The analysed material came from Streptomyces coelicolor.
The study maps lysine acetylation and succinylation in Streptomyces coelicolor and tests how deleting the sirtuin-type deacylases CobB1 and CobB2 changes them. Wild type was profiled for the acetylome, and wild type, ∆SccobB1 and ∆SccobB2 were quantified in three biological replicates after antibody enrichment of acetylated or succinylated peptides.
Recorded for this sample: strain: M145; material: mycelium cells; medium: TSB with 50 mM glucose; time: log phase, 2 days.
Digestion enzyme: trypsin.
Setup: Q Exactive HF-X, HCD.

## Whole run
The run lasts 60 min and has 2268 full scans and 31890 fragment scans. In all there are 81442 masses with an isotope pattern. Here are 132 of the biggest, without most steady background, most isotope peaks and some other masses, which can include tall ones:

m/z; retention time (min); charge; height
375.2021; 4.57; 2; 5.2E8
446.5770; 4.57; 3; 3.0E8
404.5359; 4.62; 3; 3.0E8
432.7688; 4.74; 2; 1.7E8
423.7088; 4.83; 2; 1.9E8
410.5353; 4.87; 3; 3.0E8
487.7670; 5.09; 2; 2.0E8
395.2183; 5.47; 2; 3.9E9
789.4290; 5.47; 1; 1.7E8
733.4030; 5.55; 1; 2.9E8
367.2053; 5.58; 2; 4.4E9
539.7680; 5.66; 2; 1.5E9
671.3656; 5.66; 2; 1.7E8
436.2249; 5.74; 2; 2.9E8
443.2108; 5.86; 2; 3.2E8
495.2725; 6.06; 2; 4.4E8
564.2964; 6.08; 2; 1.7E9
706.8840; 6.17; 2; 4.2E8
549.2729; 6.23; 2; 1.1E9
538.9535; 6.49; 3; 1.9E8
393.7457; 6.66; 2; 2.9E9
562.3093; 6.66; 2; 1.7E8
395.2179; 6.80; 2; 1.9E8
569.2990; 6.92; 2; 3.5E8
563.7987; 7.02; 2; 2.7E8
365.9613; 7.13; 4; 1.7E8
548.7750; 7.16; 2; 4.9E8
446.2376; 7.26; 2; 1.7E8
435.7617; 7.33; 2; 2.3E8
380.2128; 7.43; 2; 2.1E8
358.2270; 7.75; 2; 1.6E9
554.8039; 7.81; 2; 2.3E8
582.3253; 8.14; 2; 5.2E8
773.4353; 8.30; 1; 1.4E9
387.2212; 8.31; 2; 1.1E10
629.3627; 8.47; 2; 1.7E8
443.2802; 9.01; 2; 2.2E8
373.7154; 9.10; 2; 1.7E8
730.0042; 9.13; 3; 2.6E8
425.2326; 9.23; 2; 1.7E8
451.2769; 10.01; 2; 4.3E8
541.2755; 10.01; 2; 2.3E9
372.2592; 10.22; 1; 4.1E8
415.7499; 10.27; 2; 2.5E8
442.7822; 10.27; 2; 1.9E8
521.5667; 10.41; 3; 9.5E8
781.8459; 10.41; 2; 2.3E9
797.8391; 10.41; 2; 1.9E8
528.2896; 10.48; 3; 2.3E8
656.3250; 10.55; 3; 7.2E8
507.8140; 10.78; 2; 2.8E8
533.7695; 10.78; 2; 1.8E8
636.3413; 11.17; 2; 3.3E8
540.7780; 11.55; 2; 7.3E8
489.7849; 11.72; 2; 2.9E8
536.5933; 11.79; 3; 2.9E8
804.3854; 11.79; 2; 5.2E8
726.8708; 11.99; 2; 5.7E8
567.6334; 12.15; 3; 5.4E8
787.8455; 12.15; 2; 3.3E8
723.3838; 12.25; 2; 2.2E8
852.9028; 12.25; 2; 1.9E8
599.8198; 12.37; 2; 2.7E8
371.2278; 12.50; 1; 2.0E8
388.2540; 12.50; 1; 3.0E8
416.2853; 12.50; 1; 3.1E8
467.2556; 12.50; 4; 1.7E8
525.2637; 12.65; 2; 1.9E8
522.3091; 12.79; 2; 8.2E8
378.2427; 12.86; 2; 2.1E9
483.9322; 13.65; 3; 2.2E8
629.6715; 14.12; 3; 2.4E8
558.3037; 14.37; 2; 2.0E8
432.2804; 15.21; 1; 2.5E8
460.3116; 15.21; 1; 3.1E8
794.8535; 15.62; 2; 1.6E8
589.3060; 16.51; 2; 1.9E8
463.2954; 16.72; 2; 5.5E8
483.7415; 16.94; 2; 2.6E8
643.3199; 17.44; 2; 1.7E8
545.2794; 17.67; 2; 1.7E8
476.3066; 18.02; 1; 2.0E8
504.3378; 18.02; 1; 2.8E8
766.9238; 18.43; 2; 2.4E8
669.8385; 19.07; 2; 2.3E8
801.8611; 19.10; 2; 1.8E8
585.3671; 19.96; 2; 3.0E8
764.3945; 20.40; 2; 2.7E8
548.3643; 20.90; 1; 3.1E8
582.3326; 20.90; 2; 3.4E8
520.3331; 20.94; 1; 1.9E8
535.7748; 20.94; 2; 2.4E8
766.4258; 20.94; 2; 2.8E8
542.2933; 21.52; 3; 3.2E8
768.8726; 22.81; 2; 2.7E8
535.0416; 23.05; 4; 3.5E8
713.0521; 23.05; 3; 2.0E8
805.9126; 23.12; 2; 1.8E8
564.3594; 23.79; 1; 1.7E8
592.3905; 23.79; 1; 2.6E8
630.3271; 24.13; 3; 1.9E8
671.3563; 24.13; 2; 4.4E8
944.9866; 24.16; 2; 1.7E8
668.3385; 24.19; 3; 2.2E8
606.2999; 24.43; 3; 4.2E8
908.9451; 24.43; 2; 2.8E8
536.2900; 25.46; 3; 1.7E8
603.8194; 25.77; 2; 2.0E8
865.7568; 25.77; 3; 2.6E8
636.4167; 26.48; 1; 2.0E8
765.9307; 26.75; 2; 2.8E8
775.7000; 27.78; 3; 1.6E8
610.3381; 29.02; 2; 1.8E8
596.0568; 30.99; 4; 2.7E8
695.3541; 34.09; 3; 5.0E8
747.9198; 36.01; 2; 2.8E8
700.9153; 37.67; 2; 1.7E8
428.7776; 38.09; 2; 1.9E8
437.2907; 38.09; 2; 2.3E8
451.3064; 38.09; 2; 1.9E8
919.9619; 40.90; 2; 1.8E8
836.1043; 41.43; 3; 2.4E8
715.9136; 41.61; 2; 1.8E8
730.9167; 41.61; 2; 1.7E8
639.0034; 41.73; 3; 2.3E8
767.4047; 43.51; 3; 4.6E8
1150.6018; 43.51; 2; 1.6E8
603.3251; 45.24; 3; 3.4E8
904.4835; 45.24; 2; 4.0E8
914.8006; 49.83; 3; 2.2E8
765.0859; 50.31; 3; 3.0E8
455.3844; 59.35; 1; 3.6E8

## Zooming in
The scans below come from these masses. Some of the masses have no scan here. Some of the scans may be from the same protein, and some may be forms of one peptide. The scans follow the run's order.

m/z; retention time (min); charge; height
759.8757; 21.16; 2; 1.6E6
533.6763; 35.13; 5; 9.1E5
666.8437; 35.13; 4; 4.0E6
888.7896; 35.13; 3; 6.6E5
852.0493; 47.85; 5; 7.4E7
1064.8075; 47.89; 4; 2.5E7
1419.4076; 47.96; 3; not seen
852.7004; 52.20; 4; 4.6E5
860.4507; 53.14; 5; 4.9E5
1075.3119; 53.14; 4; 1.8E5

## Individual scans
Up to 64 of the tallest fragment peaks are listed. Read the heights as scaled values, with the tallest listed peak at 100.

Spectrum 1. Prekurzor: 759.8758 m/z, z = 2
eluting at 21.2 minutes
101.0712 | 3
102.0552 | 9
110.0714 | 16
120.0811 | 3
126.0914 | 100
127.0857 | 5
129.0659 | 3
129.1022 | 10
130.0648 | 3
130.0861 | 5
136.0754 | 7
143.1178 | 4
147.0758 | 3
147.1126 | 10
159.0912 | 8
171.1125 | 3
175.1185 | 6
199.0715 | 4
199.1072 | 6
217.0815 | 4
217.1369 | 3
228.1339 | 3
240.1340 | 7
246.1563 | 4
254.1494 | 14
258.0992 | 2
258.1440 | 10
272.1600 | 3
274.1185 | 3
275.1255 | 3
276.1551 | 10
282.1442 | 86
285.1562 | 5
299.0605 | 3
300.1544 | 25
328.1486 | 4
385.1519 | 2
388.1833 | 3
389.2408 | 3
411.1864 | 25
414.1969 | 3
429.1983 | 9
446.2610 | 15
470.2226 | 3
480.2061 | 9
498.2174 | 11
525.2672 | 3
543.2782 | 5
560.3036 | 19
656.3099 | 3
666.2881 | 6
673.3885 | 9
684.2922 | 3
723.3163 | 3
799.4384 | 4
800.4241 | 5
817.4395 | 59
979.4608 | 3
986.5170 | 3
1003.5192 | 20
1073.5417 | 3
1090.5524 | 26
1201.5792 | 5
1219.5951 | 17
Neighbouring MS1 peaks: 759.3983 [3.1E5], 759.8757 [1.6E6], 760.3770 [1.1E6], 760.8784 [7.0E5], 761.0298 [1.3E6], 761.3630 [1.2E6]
Assignments:
mz,ion
147.1126,y1 +K
276.1551,y2 +E
389.2408,y3 +L
446.2610,y4 +G
560.3036,y5 +N
673.3885,y6 +I
817.4395,y8 +GS
1003.5192,y9 +W
1090.5524,y10 +S
1219.5951,y11 +E
300.1544,b2 +EK(ac)
429.1983,b3 +E
129.1022,y1-H2O
130.0861,y1-NH3
258.1440,y2-H2O
543.2782,y5-NH3
1201.5792,y11-H2O
282.1442,b2-H2O
411.1864,b3-H2O
498.2174,b4-H2O
684.2922,b5-H2O
102.0552,a1
272.1600,a2
171.1125,internal GL
199.0715,internal ES-H2O
217.0815,internal ES
228.1339,internal IN
274.1185,internal SW
285.1562,internal ING
414.1969,internal NGLE
126.0914,imm(K(ac)-NH3)
143.1178,imm(K(ac))
159.0912,imm(W)
Candidate sequences:
#1 EK(ac)ESWGSINGLEK | 99%

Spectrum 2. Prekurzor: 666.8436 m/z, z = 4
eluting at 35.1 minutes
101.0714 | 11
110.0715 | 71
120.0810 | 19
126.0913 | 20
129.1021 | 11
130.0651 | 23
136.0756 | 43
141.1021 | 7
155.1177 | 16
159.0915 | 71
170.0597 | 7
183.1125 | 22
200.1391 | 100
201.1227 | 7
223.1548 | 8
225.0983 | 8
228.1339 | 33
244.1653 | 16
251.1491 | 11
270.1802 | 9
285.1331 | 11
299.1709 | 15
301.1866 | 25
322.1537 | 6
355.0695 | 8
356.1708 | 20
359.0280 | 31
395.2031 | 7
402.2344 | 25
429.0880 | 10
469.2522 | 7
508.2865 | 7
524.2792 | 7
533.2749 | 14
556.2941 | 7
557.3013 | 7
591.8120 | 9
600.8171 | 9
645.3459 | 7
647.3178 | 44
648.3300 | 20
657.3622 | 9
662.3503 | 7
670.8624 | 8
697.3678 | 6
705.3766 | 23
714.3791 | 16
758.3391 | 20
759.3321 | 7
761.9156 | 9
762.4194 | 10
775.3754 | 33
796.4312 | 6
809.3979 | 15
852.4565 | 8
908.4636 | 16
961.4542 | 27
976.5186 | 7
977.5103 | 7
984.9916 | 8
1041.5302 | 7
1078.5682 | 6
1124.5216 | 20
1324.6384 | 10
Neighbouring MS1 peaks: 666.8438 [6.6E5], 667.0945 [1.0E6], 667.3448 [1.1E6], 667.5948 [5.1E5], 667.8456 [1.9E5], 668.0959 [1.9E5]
Assignments:
mz,ion
244.1653,y2 +PK
301.1866,y3 +G
402.2344,y4 +T
533.2749,y5 +M
647.3178,y6 +N
775.3754,y7 +Q
961.4542,y8 +W
1124.5216,y9 +Y
1324.6384,y11 +SI
984.9916,y17^2+
1041.5302,y18^2+ +L
228.1339,b2 +NL
299.1709,b3 +A
670.8624,b12^2+
714.3791,b13^2+ +S
852.4565,b15^2+ +IY
129.1021,y1-H2O
705.3766,b13-H2O^2+
761.9156,b14-H2O^2+
200.1391,a2
183.1125,internal LS-H2O
201.1227,internal LS
223.1548,internal HL-CO
225.0983,internal HS
251.1491,internal HL
285.1331,internal FH
356.1708,internal AFH
395.2031,internal HLSG
469.2522,internal LAFH
101.0714,imm(Q)
110.0715,imm(H)
120.0810,imm(F)
136.0756,imm(Y)
159.0915,imm(W)
762.4194,b14-H2O^2+ isotope
Candidate sequences:
#1 NLAFHLSGHILHSIYWQNMTGPK | 99%

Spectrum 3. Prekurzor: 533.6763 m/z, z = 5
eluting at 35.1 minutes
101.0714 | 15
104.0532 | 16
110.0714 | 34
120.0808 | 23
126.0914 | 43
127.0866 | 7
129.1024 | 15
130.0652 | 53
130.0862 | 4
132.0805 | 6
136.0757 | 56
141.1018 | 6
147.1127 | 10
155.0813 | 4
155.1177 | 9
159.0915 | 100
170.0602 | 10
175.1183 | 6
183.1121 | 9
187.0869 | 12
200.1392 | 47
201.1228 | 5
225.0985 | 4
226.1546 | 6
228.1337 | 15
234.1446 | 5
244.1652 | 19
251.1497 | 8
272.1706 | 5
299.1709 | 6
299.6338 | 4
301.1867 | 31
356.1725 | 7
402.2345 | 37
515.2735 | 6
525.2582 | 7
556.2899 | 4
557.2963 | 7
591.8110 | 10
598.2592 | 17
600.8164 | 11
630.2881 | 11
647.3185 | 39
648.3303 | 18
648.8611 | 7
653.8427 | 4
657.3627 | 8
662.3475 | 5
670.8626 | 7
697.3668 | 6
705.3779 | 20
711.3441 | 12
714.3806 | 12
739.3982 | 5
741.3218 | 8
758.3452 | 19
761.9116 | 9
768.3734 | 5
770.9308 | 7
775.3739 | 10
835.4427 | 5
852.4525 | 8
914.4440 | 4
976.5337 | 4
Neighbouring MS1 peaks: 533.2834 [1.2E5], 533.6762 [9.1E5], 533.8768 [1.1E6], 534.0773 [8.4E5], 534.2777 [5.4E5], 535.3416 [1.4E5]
Same neutral mass as scan 2, in a different charge state and at about the same time. The peaks in common include scan 2's b12^2+, b13^2+, b15^2+, y2, y3, y4, y6 and y7.
Assignments:
mz,ion
147.1127,y1 +K
244.1652,y2 +P
301.1867,y3 +G
402.2345,y4 +T
647.3185,y6 +NM
775.3739,y7 +Q
228.1337,b2 +NL
299.1709,b3 +A
670.8626,b12^2+
714.3806,b13^2+ +S
852.4525,b15^2+ +IY
129.1024,y1-H2O
130.0862,y1-NH3
226.1546,y2-H2O
630.2881,y6-NH3
758.3452,y7-NH3
662.3475,b12-NH3^2+
705.3779,b13-H2O^2+
761.9116,b14-H2O^2+
200.1392,a2
127.0866,internal GP-CO
155.0813,internal GP
183.1121,internal LS-H2O
201.1228,internal LS
225.0985,internal HS
251.1497,internal HL
356.1725,internal AFH
101.0714,imm(Q)
104.0532,imm(M)
110.0714,imm(H)
120.0808,imm(F)
136.0757,imm(Y)
159.0915,imm(W)
Candidate sequences:
#1 NLAFHLSGHILHSIYWQNMTGPK | 99%

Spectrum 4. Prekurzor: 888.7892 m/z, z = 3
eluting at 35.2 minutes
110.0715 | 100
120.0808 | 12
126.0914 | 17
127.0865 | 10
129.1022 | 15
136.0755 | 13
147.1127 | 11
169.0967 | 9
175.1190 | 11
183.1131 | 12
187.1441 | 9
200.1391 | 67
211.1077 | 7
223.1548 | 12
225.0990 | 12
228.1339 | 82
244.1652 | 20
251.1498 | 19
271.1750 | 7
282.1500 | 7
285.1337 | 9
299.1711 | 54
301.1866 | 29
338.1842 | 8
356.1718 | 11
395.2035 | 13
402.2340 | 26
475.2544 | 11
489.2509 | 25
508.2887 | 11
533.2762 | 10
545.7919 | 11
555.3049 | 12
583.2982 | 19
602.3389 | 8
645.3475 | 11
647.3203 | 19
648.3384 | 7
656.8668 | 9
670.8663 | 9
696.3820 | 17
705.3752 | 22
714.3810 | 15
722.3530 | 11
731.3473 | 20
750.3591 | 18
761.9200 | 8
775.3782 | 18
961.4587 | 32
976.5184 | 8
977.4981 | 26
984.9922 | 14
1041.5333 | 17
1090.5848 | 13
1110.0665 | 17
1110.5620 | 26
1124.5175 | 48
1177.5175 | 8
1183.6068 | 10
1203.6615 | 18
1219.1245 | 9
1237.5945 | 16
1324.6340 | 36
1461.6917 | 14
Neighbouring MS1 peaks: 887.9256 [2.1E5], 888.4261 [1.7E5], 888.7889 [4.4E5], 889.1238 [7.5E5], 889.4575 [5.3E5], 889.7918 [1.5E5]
The same neutral mass as scan 2, in a different charge state and at about the same time. Recurring here: scan 2's y5, y6, y7, y8, y9, y11, y17^2+ and y18^2+.
Assignments:
mz,ion
147.1127,y1 +K
244.1652,y2 +P
301.1866,y3 +G
402.2340,y4 +T
533.2762,y5 +M
647.3203,y6 +N
775.3782,y7 +Q
961.4587,y8 +W
1124.5175,y9 +Y
1237.5945,y10 +I
1324.6340,y11 +S
1461.6917,y12 +H
731.3473,y12^2+
984.9922,y17^2+
1041.5333,y18^2+ +L
1110.0665,y19^2+ +H
1183.6068,y20^2+ +F
1219.1245,y21^2+ +A
228.1339,b2 +NL
299.1711,b3 +A
583.2982,b5 +FH
696.3820,b6 +L
977.4981,b9 +SGH
489.2509,b9^2+
1090.5848,b10 +I
545.7919,b10^2+
1203.6615,b11 +L
602.3389,b11^2+
670.8663,b12^2+ +H
714.3810,b13^2+ +S
129.1022,y1-H2O
211.1077,b2-NH3
705.3752,b13-H2O^2+
761.9200,b14-H2O^2+
200.1391,a2
271.1750,a3
555.3049,a5
223.1548,internal HL-CO
225.0990,internal HS
251.1498,internal HL
285.1337,internal FH
338.1842,internal HLS
356.1718,internal AFH
395.2035,internal HLSG
110.0715,imm(H)
120.0808,imm(F)
136.0755,imm(Y)
1110.5620,y19^2+ isotope
Candidate sequences:
#1 NLAFHLSGHILHSIYWQNMTGPK | 99%

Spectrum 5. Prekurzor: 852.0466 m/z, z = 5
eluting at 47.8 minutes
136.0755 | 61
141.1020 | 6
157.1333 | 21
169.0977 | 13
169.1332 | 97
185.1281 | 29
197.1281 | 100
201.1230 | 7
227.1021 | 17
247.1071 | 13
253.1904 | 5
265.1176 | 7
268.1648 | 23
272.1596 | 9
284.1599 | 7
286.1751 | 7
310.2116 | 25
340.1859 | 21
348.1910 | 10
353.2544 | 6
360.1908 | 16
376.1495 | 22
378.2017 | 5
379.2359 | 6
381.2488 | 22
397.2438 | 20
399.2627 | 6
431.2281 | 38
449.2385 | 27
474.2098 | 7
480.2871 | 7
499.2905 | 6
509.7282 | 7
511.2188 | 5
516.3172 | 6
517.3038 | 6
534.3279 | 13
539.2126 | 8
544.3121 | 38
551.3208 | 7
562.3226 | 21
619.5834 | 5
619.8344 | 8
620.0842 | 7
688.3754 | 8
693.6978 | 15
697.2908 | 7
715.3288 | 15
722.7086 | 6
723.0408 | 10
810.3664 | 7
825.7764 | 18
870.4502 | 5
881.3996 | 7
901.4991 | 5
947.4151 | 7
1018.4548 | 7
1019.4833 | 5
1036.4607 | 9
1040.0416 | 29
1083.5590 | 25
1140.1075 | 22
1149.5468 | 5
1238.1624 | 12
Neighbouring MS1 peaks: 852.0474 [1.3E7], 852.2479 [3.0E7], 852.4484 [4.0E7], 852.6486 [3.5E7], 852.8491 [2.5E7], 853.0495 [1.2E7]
Assignments:
mz,ion
480.2871,y4
551.3208,y5 +A
688.3754,y6 +H
870.4502,y14^2+
1040.0416,y17^2+ +PEI
693.6978,y17^3+
1083.5590,y18^2+ +S
722.7086,y18^3+
1140.1075,y19^2+ +I
1238.1624,y21^2+ +PV
825.7764,y21^3+
185.1281,b2 +AL
348.1910,b3 +Y
449.2385,b4 +T
562.3226,b5 +L
901.4991,b8 +PEL
431.2281,b4-H2O
544.3121,b5-H2O
157.1333,a2
534.3279,a5
268.1648,internal APV
272.1596,internal SAL
310.2116,internal PVI
340.1859,internal LPE
360.1908,internal LYT-H2O
376.1495,internal PYD
378.2017,internal LYT
381.2488,internal LAPV
397.2438,internal PVIS
539.2126,internal PYDY
715.3288,internal PELPYD
136.0755,imm(Y)
723.0408,y18^3+ isotope
Candidate sequences:
#1 ALYTLPELPYDYSALAPVISPEIIELHHDK(ac)HHAAYVK | 90%

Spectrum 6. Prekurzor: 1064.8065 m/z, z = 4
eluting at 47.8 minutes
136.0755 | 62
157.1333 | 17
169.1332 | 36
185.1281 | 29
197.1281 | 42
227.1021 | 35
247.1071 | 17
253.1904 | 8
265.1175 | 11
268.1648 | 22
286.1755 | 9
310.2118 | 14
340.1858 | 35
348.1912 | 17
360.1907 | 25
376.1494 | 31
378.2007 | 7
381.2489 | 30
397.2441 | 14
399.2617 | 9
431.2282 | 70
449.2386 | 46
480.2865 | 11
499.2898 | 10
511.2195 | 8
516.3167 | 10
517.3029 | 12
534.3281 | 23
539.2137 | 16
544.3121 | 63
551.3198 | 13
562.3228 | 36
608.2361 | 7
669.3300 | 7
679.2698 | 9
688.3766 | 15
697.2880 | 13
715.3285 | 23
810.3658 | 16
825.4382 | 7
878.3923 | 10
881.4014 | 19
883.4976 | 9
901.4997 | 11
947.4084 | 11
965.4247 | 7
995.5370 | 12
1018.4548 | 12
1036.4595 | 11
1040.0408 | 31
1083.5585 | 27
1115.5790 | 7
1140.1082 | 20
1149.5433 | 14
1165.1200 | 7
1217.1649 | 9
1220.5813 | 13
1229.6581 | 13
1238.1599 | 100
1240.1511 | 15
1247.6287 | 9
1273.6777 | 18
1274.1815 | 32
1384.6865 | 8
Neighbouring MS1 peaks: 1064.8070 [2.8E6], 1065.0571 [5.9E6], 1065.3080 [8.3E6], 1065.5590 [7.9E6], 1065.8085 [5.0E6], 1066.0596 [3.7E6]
Same neutral mass as scan 5, in a different charge state and at about the same time. Shared peaks include that scan's b5, b8, y5, y6, y17^2+, y18^2+, y19^2+ and y21^2+.
Assignments:
mz,ion
551.3198,y5
688.3766,y6 +H
825.4382,y7 +H
995.5370,y8 +K(ac)
1247.6287,y10 +HD
1384.6865,y11 +H
1040.0408,y17^2+
1083.5585,y18^2+ +S
1140.1082,y19^2+ +I
1238.1599,y21^2+ +PV
1273.6777,y22^2+ +A
185.1281,b2 +AL
348.1912,b3 +Y
449.2386,b4 +T
562.3228,b5 +L
901.4997,b8 +PEL
431.2282,b4-H2O
544.3121,b5-H2O
883.4976,b8-H2O
157.1333,a2
534.3281,a5
169.1332,internal PV-CO
197.1281,internal PV
227.1021,internal PE
247.1071,internal YT-H2O
265.1175,internal YT
268.1648,internal APV
310.2118,internal PVI
340.1858,internal LPE
360.1907,internal LYT-H2O
376.1494,internal PYD
378.2007,internal LYT
381.2489,internal LAPV
397.2441,internal PVIS
539.2137,internal PYDY
715.3285,internal PELPYD
136.0755,imm(Y)
1274.1815,y22^2+ isotope
Candidate sequences:
#1 ALYTLPELPYDYSALAPVISPEIIELHHDK(ac)HHAAYVK | 90%

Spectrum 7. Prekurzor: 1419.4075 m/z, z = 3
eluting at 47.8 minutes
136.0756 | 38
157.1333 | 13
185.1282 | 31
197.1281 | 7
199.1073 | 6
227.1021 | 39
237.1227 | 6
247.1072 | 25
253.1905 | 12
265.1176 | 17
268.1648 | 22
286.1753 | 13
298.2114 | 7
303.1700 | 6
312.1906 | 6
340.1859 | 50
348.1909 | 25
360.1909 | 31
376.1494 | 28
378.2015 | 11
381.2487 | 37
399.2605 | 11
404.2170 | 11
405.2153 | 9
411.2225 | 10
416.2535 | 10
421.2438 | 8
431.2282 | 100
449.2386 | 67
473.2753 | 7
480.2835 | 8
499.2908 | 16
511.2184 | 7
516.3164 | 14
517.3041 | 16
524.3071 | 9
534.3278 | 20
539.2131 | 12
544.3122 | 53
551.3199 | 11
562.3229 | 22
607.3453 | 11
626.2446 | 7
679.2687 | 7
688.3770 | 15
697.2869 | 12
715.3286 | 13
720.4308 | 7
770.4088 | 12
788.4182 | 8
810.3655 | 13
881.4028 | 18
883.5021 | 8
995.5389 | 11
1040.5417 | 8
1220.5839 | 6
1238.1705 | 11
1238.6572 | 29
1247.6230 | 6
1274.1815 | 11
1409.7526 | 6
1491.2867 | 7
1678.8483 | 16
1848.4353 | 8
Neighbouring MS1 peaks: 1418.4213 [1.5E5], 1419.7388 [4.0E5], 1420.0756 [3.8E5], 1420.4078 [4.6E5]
The same neutral mass as scan 6, in a different charge state and at about the same time. Shared peaks include scan 6's b3, b4, b5, y5, y6, y8, y10 and y21^2+.
Assignments:
mz,ion
480.2835,y4
551.3199,y5 +A
688.3770,y6 +H
995.5389,y8 +K(ac)H
1247.6230,y10 +HD
1238.1705,y21^2+
185.1282,b2 +AL
348.1909,b3 +Y
449.2386,b4 +T
562.3229,b5 +L
788.4182,b7 +PE
431.2282,b4-H2O
544.3122,b5-H2O
770.4088,b7-H2O
157.1333,a2
421.2438,a4
534.3278,a5
268.1648,internal APV
312.1906,internal TLP
340.1859,internal LPE
360.1909,internal LYT-H2O
376.1494,internal PYD
378.2015,internal LYT
381.2487,internal LAPV
405.2153,internal AAYV
539.2131,internal PYDY
626.2446,internal PYDYS
697.2869,internal PYDYSA
715.3286,internal PELPYD
136.0756,imm(Y)
Candidate sequences:
#1 ALYTLPELPYDYSALAPVISPEIIELHHDK(ac)HHAAYVK | 90%

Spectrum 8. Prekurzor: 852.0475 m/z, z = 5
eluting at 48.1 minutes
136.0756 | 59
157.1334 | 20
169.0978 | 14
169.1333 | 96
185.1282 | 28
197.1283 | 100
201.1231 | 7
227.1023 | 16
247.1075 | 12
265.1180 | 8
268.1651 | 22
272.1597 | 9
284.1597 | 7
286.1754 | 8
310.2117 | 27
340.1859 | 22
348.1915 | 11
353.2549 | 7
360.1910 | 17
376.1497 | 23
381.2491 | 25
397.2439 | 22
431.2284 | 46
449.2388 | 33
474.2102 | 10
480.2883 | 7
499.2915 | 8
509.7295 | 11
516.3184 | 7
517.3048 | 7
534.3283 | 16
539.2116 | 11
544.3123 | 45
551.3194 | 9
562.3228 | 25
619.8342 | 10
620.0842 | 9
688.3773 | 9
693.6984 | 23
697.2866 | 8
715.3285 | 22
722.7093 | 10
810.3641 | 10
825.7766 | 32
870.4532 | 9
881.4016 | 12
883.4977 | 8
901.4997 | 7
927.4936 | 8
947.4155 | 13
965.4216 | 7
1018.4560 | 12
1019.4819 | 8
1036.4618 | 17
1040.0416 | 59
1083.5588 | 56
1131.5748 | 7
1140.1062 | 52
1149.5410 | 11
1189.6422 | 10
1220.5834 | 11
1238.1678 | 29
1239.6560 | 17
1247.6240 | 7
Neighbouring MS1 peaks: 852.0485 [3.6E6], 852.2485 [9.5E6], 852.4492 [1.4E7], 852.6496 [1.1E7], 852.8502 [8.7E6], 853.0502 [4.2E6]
The same neutral mass as scan 7, in a different charge state and at about the same time. The peaks in common include that scan's b2, b3, b4, b5, y5, y6, y10 and y21^2+.
Assignments:
mz,ion
551.3194,y5
688.3773,y6 +H
1247.6240,y10
870.4532,y14^2+
1040.0416,y17^2+ +PEI
693.6984,y17^3+
1083.5588,y18^2+ +S
722.7093,y18^3+
1140.1062,y19^2+ +I
1189.6422,y20^2+ +V
1238.1678,y21^2+ +P
825.7766,y21^3+
185.1282,b2 +AL
348.1915,b3 +Y
449.2388,b4 +T
562.3228,b5 +L
901.4997,b8 +PEL
1131.5748,y19-NH3^2+
431.2284,b4-H2O
544.3123,b5-H2O
883.4977,b8-H2O
157.1334,a2
534.3283,a5
169.0978,internal AP
169.1333,internal PV-CO
197.1283,internal PV
201.1231,internal IS
227.1023,internal PE
247.1075,internal YT-H2O
265.1180,internal YT
268.1651,internal APV
272.1597,internal SAL
310.2117,internal PVI
340.1859,internal LPE
376.1497,internal PYD
381.2491,internal LAPV
397.2439,internal PVIS
539.2116,internal PYDY
697.2866,internal PYDYSA
715.3285,internal PELPYD
136.0756,imm(Y)
Candidate sequences:
#1 ALYTLPELPYDYSALAPVISPEIIELHHDK(ac)HHAAYVK | 90%

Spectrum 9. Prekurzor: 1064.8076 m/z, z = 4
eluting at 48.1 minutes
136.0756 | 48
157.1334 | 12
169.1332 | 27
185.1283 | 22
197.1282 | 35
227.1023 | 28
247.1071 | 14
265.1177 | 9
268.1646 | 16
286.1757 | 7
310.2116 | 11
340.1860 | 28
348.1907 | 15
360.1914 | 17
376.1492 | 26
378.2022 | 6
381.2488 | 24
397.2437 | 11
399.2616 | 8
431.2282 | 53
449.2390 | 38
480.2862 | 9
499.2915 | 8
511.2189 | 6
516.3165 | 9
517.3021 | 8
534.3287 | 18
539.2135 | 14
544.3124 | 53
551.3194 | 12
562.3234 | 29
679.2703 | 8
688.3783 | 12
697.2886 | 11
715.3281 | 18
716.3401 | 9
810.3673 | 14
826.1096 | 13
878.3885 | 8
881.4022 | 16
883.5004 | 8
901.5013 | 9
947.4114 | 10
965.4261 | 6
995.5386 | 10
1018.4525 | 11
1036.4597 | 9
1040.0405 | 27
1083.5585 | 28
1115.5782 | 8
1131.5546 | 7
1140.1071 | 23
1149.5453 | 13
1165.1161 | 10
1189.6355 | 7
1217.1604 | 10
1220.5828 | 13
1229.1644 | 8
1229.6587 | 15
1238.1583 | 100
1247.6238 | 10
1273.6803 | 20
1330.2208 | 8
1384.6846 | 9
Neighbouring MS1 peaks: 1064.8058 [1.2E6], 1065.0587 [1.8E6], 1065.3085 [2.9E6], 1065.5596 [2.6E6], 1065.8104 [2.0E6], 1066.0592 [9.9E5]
Same neutral mass as scan 8, at another charge and at about the same time. Shared peaks include that scan's y5, y6, y10, y17^2+, y18^2+, y19^2+, y20^2+ and y21^2+.
Assignments:
mz,ion
480.2862,y4
551.3194,y5 +A
688.3783,y6 +H
995.5386,y8 +K(ac)H
1247.6238,y10 +HD
1384.6846,y11 +H
1040.0405,y17^2+
1083.5585,y18^2+ +S
1140.1071,y19^2+ +I
1189.6355,y20^2+ +V
1238.1583,y21^2+ +P
1273.6803,y22^2+ +A
1330.2208,y23^2+ +L
185.1283,b2 +AL
348.1907,b3 +Y
449.2390,b4 +T
562.3234,b5 +L
901.5013,b8 +PEL
1229.1644,y21-H2O^2+
431.2282,b4-H2O
544.3124,b5-H2O
883.5004,b8-H2O
157.1334,a2
534.3287,a5
169.1332,internal PV-CO
197.1282,internal PV
227.1023,internal PE
247.1071,internal YT-H2O
265.1177,internal YT
268.1646,internal APV
310.2116,internal PVI
340.1860,internal LPE
360.1914,internal LYT-H2O
376.1492,internal PYD
378.2022,internal LYT
381.2488,internal LAPV
397.2437,internal PVIS
539.2135,internal PYDY
715.3281,internal PELPYD
136.0756,imm(Y)
1229.6587,y21-H2O^2+ isotope
Candidate sequences:
#1 ALYTLPELPYDYSALAPVISPEIIELHHDK(ac)HHAAYVK | 99%

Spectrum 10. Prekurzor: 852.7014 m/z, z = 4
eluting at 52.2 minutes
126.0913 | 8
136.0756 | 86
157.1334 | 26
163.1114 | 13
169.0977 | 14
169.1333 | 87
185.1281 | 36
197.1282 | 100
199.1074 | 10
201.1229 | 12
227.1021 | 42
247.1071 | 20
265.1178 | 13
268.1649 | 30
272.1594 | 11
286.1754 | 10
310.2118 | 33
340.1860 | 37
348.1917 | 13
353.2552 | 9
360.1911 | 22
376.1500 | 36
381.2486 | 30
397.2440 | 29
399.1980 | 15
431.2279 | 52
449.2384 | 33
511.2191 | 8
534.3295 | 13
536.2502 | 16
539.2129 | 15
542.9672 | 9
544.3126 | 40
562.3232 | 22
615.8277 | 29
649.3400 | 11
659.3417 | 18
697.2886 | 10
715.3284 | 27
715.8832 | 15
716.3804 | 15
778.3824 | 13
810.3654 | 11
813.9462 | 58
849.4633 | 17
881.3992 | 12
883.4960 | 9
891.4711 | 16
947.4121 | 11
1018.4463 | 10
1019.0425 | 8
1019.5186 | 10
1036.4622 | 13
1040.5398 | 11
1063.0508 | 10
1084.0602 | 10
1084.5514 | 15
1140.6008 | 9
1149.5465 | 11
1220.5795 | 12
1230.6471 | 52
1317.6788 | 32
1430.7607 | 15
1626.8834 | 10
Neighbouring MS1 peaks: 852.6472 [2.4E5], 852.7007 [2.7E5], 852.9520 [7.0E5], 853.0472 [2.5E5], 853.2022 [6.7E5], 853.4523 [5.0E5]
Compared with scan 5, this peptide measures about 848.42 Da lighter. The peaks in common include scan 5's b2, b3, b4 and b5. Moved by the same mass, divided by the ion's charge: scan 5's y17^2+ to 615.8277 (y10^2+ here), y18^2+ to 659.3417 (y11^2+ here), y19^2+ to 715.8832 (y12^2+ here), y21^2+ to 813.9462 (y14^2+ here), y21^3+ to 542.9672 (y14^3+ here).
Assignments:
mz,ion
399.1980,y3 +HDK
649.3400,y5 +LH
778.3824,y6 +E
891.4711,y7 +I
1230.6471,y10 +PEI
615.8277,y10^2+
1317.6788,y11 +S
659.3417,y11^2+
1430.7607,y12 +I
715.8832,y12^2+
1626.8834,y14 +PV
813.9462,y14^2+
542.9672,y14^3+
849.4633,y15^2+ +A
185.1281,b2 +AL
348.1917,b3 +Y
449.2384,b4 +T
562.3232,b5 +L
431.2279,b4-H2O
544.3126,b5-H2O
883.4960,b8-H2O
157.1334,a2
534.3295,a5
169.0977,internal AP
169.1333,internal PV-CO
197.1282,internal PV
199.1074,internal PE-CO
201.1229,internal IS
227.1021,internal PE
247.1071,internal YT-H2O
265.1178,internal YT
268.1649,internal APV
272.1594,internal SAL
310.2118,internal PVI
340.1860,internal LPE
376.1500,internal PYD
381.2486,internal LAPV
397.2440,internal PVIS
539.2129,internal PYDY
715.3284,internal PELPYD
136.0756,imm(Y)
716.3804,y12^2+ isotope
Candidate sequences:
#1 ALYTLPELPYDYSALAPVISPEIIELHHDK | 90%

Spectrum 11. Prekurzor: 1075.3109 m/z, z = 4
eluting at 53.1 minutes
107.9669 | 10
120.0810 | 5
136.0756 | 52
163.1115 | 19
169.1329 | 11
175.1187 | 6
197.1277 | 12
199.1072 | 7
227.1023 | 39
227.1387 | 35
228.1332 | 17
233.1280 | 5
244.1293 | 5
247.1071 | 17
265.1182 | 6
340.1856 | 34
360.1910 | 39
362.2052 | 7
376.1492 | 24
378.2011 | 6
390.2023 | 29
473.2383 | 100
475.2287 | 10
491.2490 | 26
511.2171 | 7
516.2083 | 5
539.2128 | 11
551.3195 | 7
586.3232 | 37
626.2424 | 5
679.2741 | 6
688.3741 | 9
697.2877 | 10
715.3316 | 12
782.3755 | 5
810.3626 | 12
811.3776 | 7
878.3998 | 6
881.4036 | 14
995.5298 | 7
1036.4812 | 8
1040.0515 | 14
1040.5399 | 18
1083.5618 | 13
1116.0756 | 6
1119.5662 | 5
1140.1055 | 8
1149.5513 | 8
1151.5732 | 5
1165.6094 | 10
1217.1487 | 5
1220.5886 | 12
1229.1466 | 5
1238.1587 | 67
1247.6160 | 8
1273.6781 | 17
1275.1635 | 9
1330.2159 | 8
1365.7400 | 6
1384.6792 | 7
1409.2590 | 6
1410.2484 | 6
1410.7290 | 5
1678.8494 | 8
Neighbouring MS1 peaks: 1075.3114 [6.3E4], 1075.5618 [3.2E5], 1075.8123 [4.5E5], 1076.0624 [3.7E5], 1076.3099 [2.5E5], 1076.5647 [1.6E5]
Relative to scan 9, this peptide measures about 42.01 Da heavier. Recurring here: scan 9's y10, y11, y17^2+, y18^2+, y19^2+, y21^2+, y22^2+ and y23^2+. Moved by the same mass: scan 9's b2 to 227.1387, b3 to 390.2023, b4 to 491.2490.
Assignments:
mz,ion
551.3195,y5
688.3741,y6 +H
995.5298,y8 +K(ac)H
1247.6160,y10 +HD
1384.6792,y11 +H
1040.0515,y17^2+
1083.5618,y18^2+ +S
1140.1055,y19^2+ +I
1238.1587,y21^2+ +PV
1273.6781,y22^2+ +A
1330.2159,y23^2+ +L
1365.7400,y24^2+ +A
1409.2590,y25^2+ +S
227.1387,b2 +(ac)-AL
390.2023,b3 +Y
491.2490,b4 +T
1229.1466,y21-H2O^2+
473.2383,b4-H2O
586.3232,b5-H2O
362.2052,a3
169.1329,internal PV-CO
197.1277,internal PV
199.1072,internal PE-CO
227.1023,internal PE
247.1071,internal YT-H2O
265.1182,internal YT
340.1856,internal LPE
360.1910,internal LYT-H2O
376.1492,internal PYD
378.2011,internal LYT
539.2128,internal PYDY
626.2424,internal PYDYS
715.3316,internal PELPYD
136.0756,imm(Y)
Candidate sequences:
#1 (ac)-ALYTLPELPYDYSALAPVISPEIIELHHDK(ac)HHAAYVK | 90%

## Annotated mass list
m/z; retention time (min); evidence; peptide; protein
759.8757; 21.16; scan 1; EK(ac)ESWGSINGLEK; a variant or close relative of sodF1
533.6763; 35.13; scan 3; NLAFHLSGHILHSIYWQNMTGPK; a variant or close relative of sodF1
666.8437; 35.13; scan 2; NLAFHLSGHILHSIYWQNMTGPK; a variant or close relative of sodF1
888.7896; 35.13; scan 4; NLAFHLSGHILHSIYWQNMTGPK; a variant or close relative of sodF1
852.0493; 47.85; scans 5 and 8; ALYTLPELPYDYSALAPVISPEIIELHHDK(ac)HHAAYVK; a variant or close relative of sodF1
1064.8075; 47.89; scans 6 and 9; ALYTLPELPYDYSALAPVISPEIIELHHDK(ac)HHAAYVK; a variant or close relative of sodF1
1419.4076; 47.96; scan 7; ALYTLPELPYDYSALAPVISPEIIELHHDK(ac)HHAAYVK; a variant or close relative of sodF1
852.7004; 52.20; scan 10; ALYTLPELPYDYSALAPVISPEIIELHHDK; a variant or close relative of sodF1
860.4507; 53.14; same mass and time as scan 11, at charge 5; (ac)-ALYTLPELPYDYSALAPVISPEIIELHHDK(ac)HHAAYVK; a variant or close relative of sodF1
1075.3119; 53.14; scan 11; (ac)-ALYTLPELPYDYSALAPVISPEIIELHHDK(ac)HHAAYVK; a variant or close relative of sodF1

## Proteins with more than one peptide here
- Scans 1, 2, 3, 4, 5, 6, 7, 8, 9, 10 and 11: 4 peptides of Superoxide dismutase [Fe-Zn] 1 (sodF1, O51917) or of its close relatives.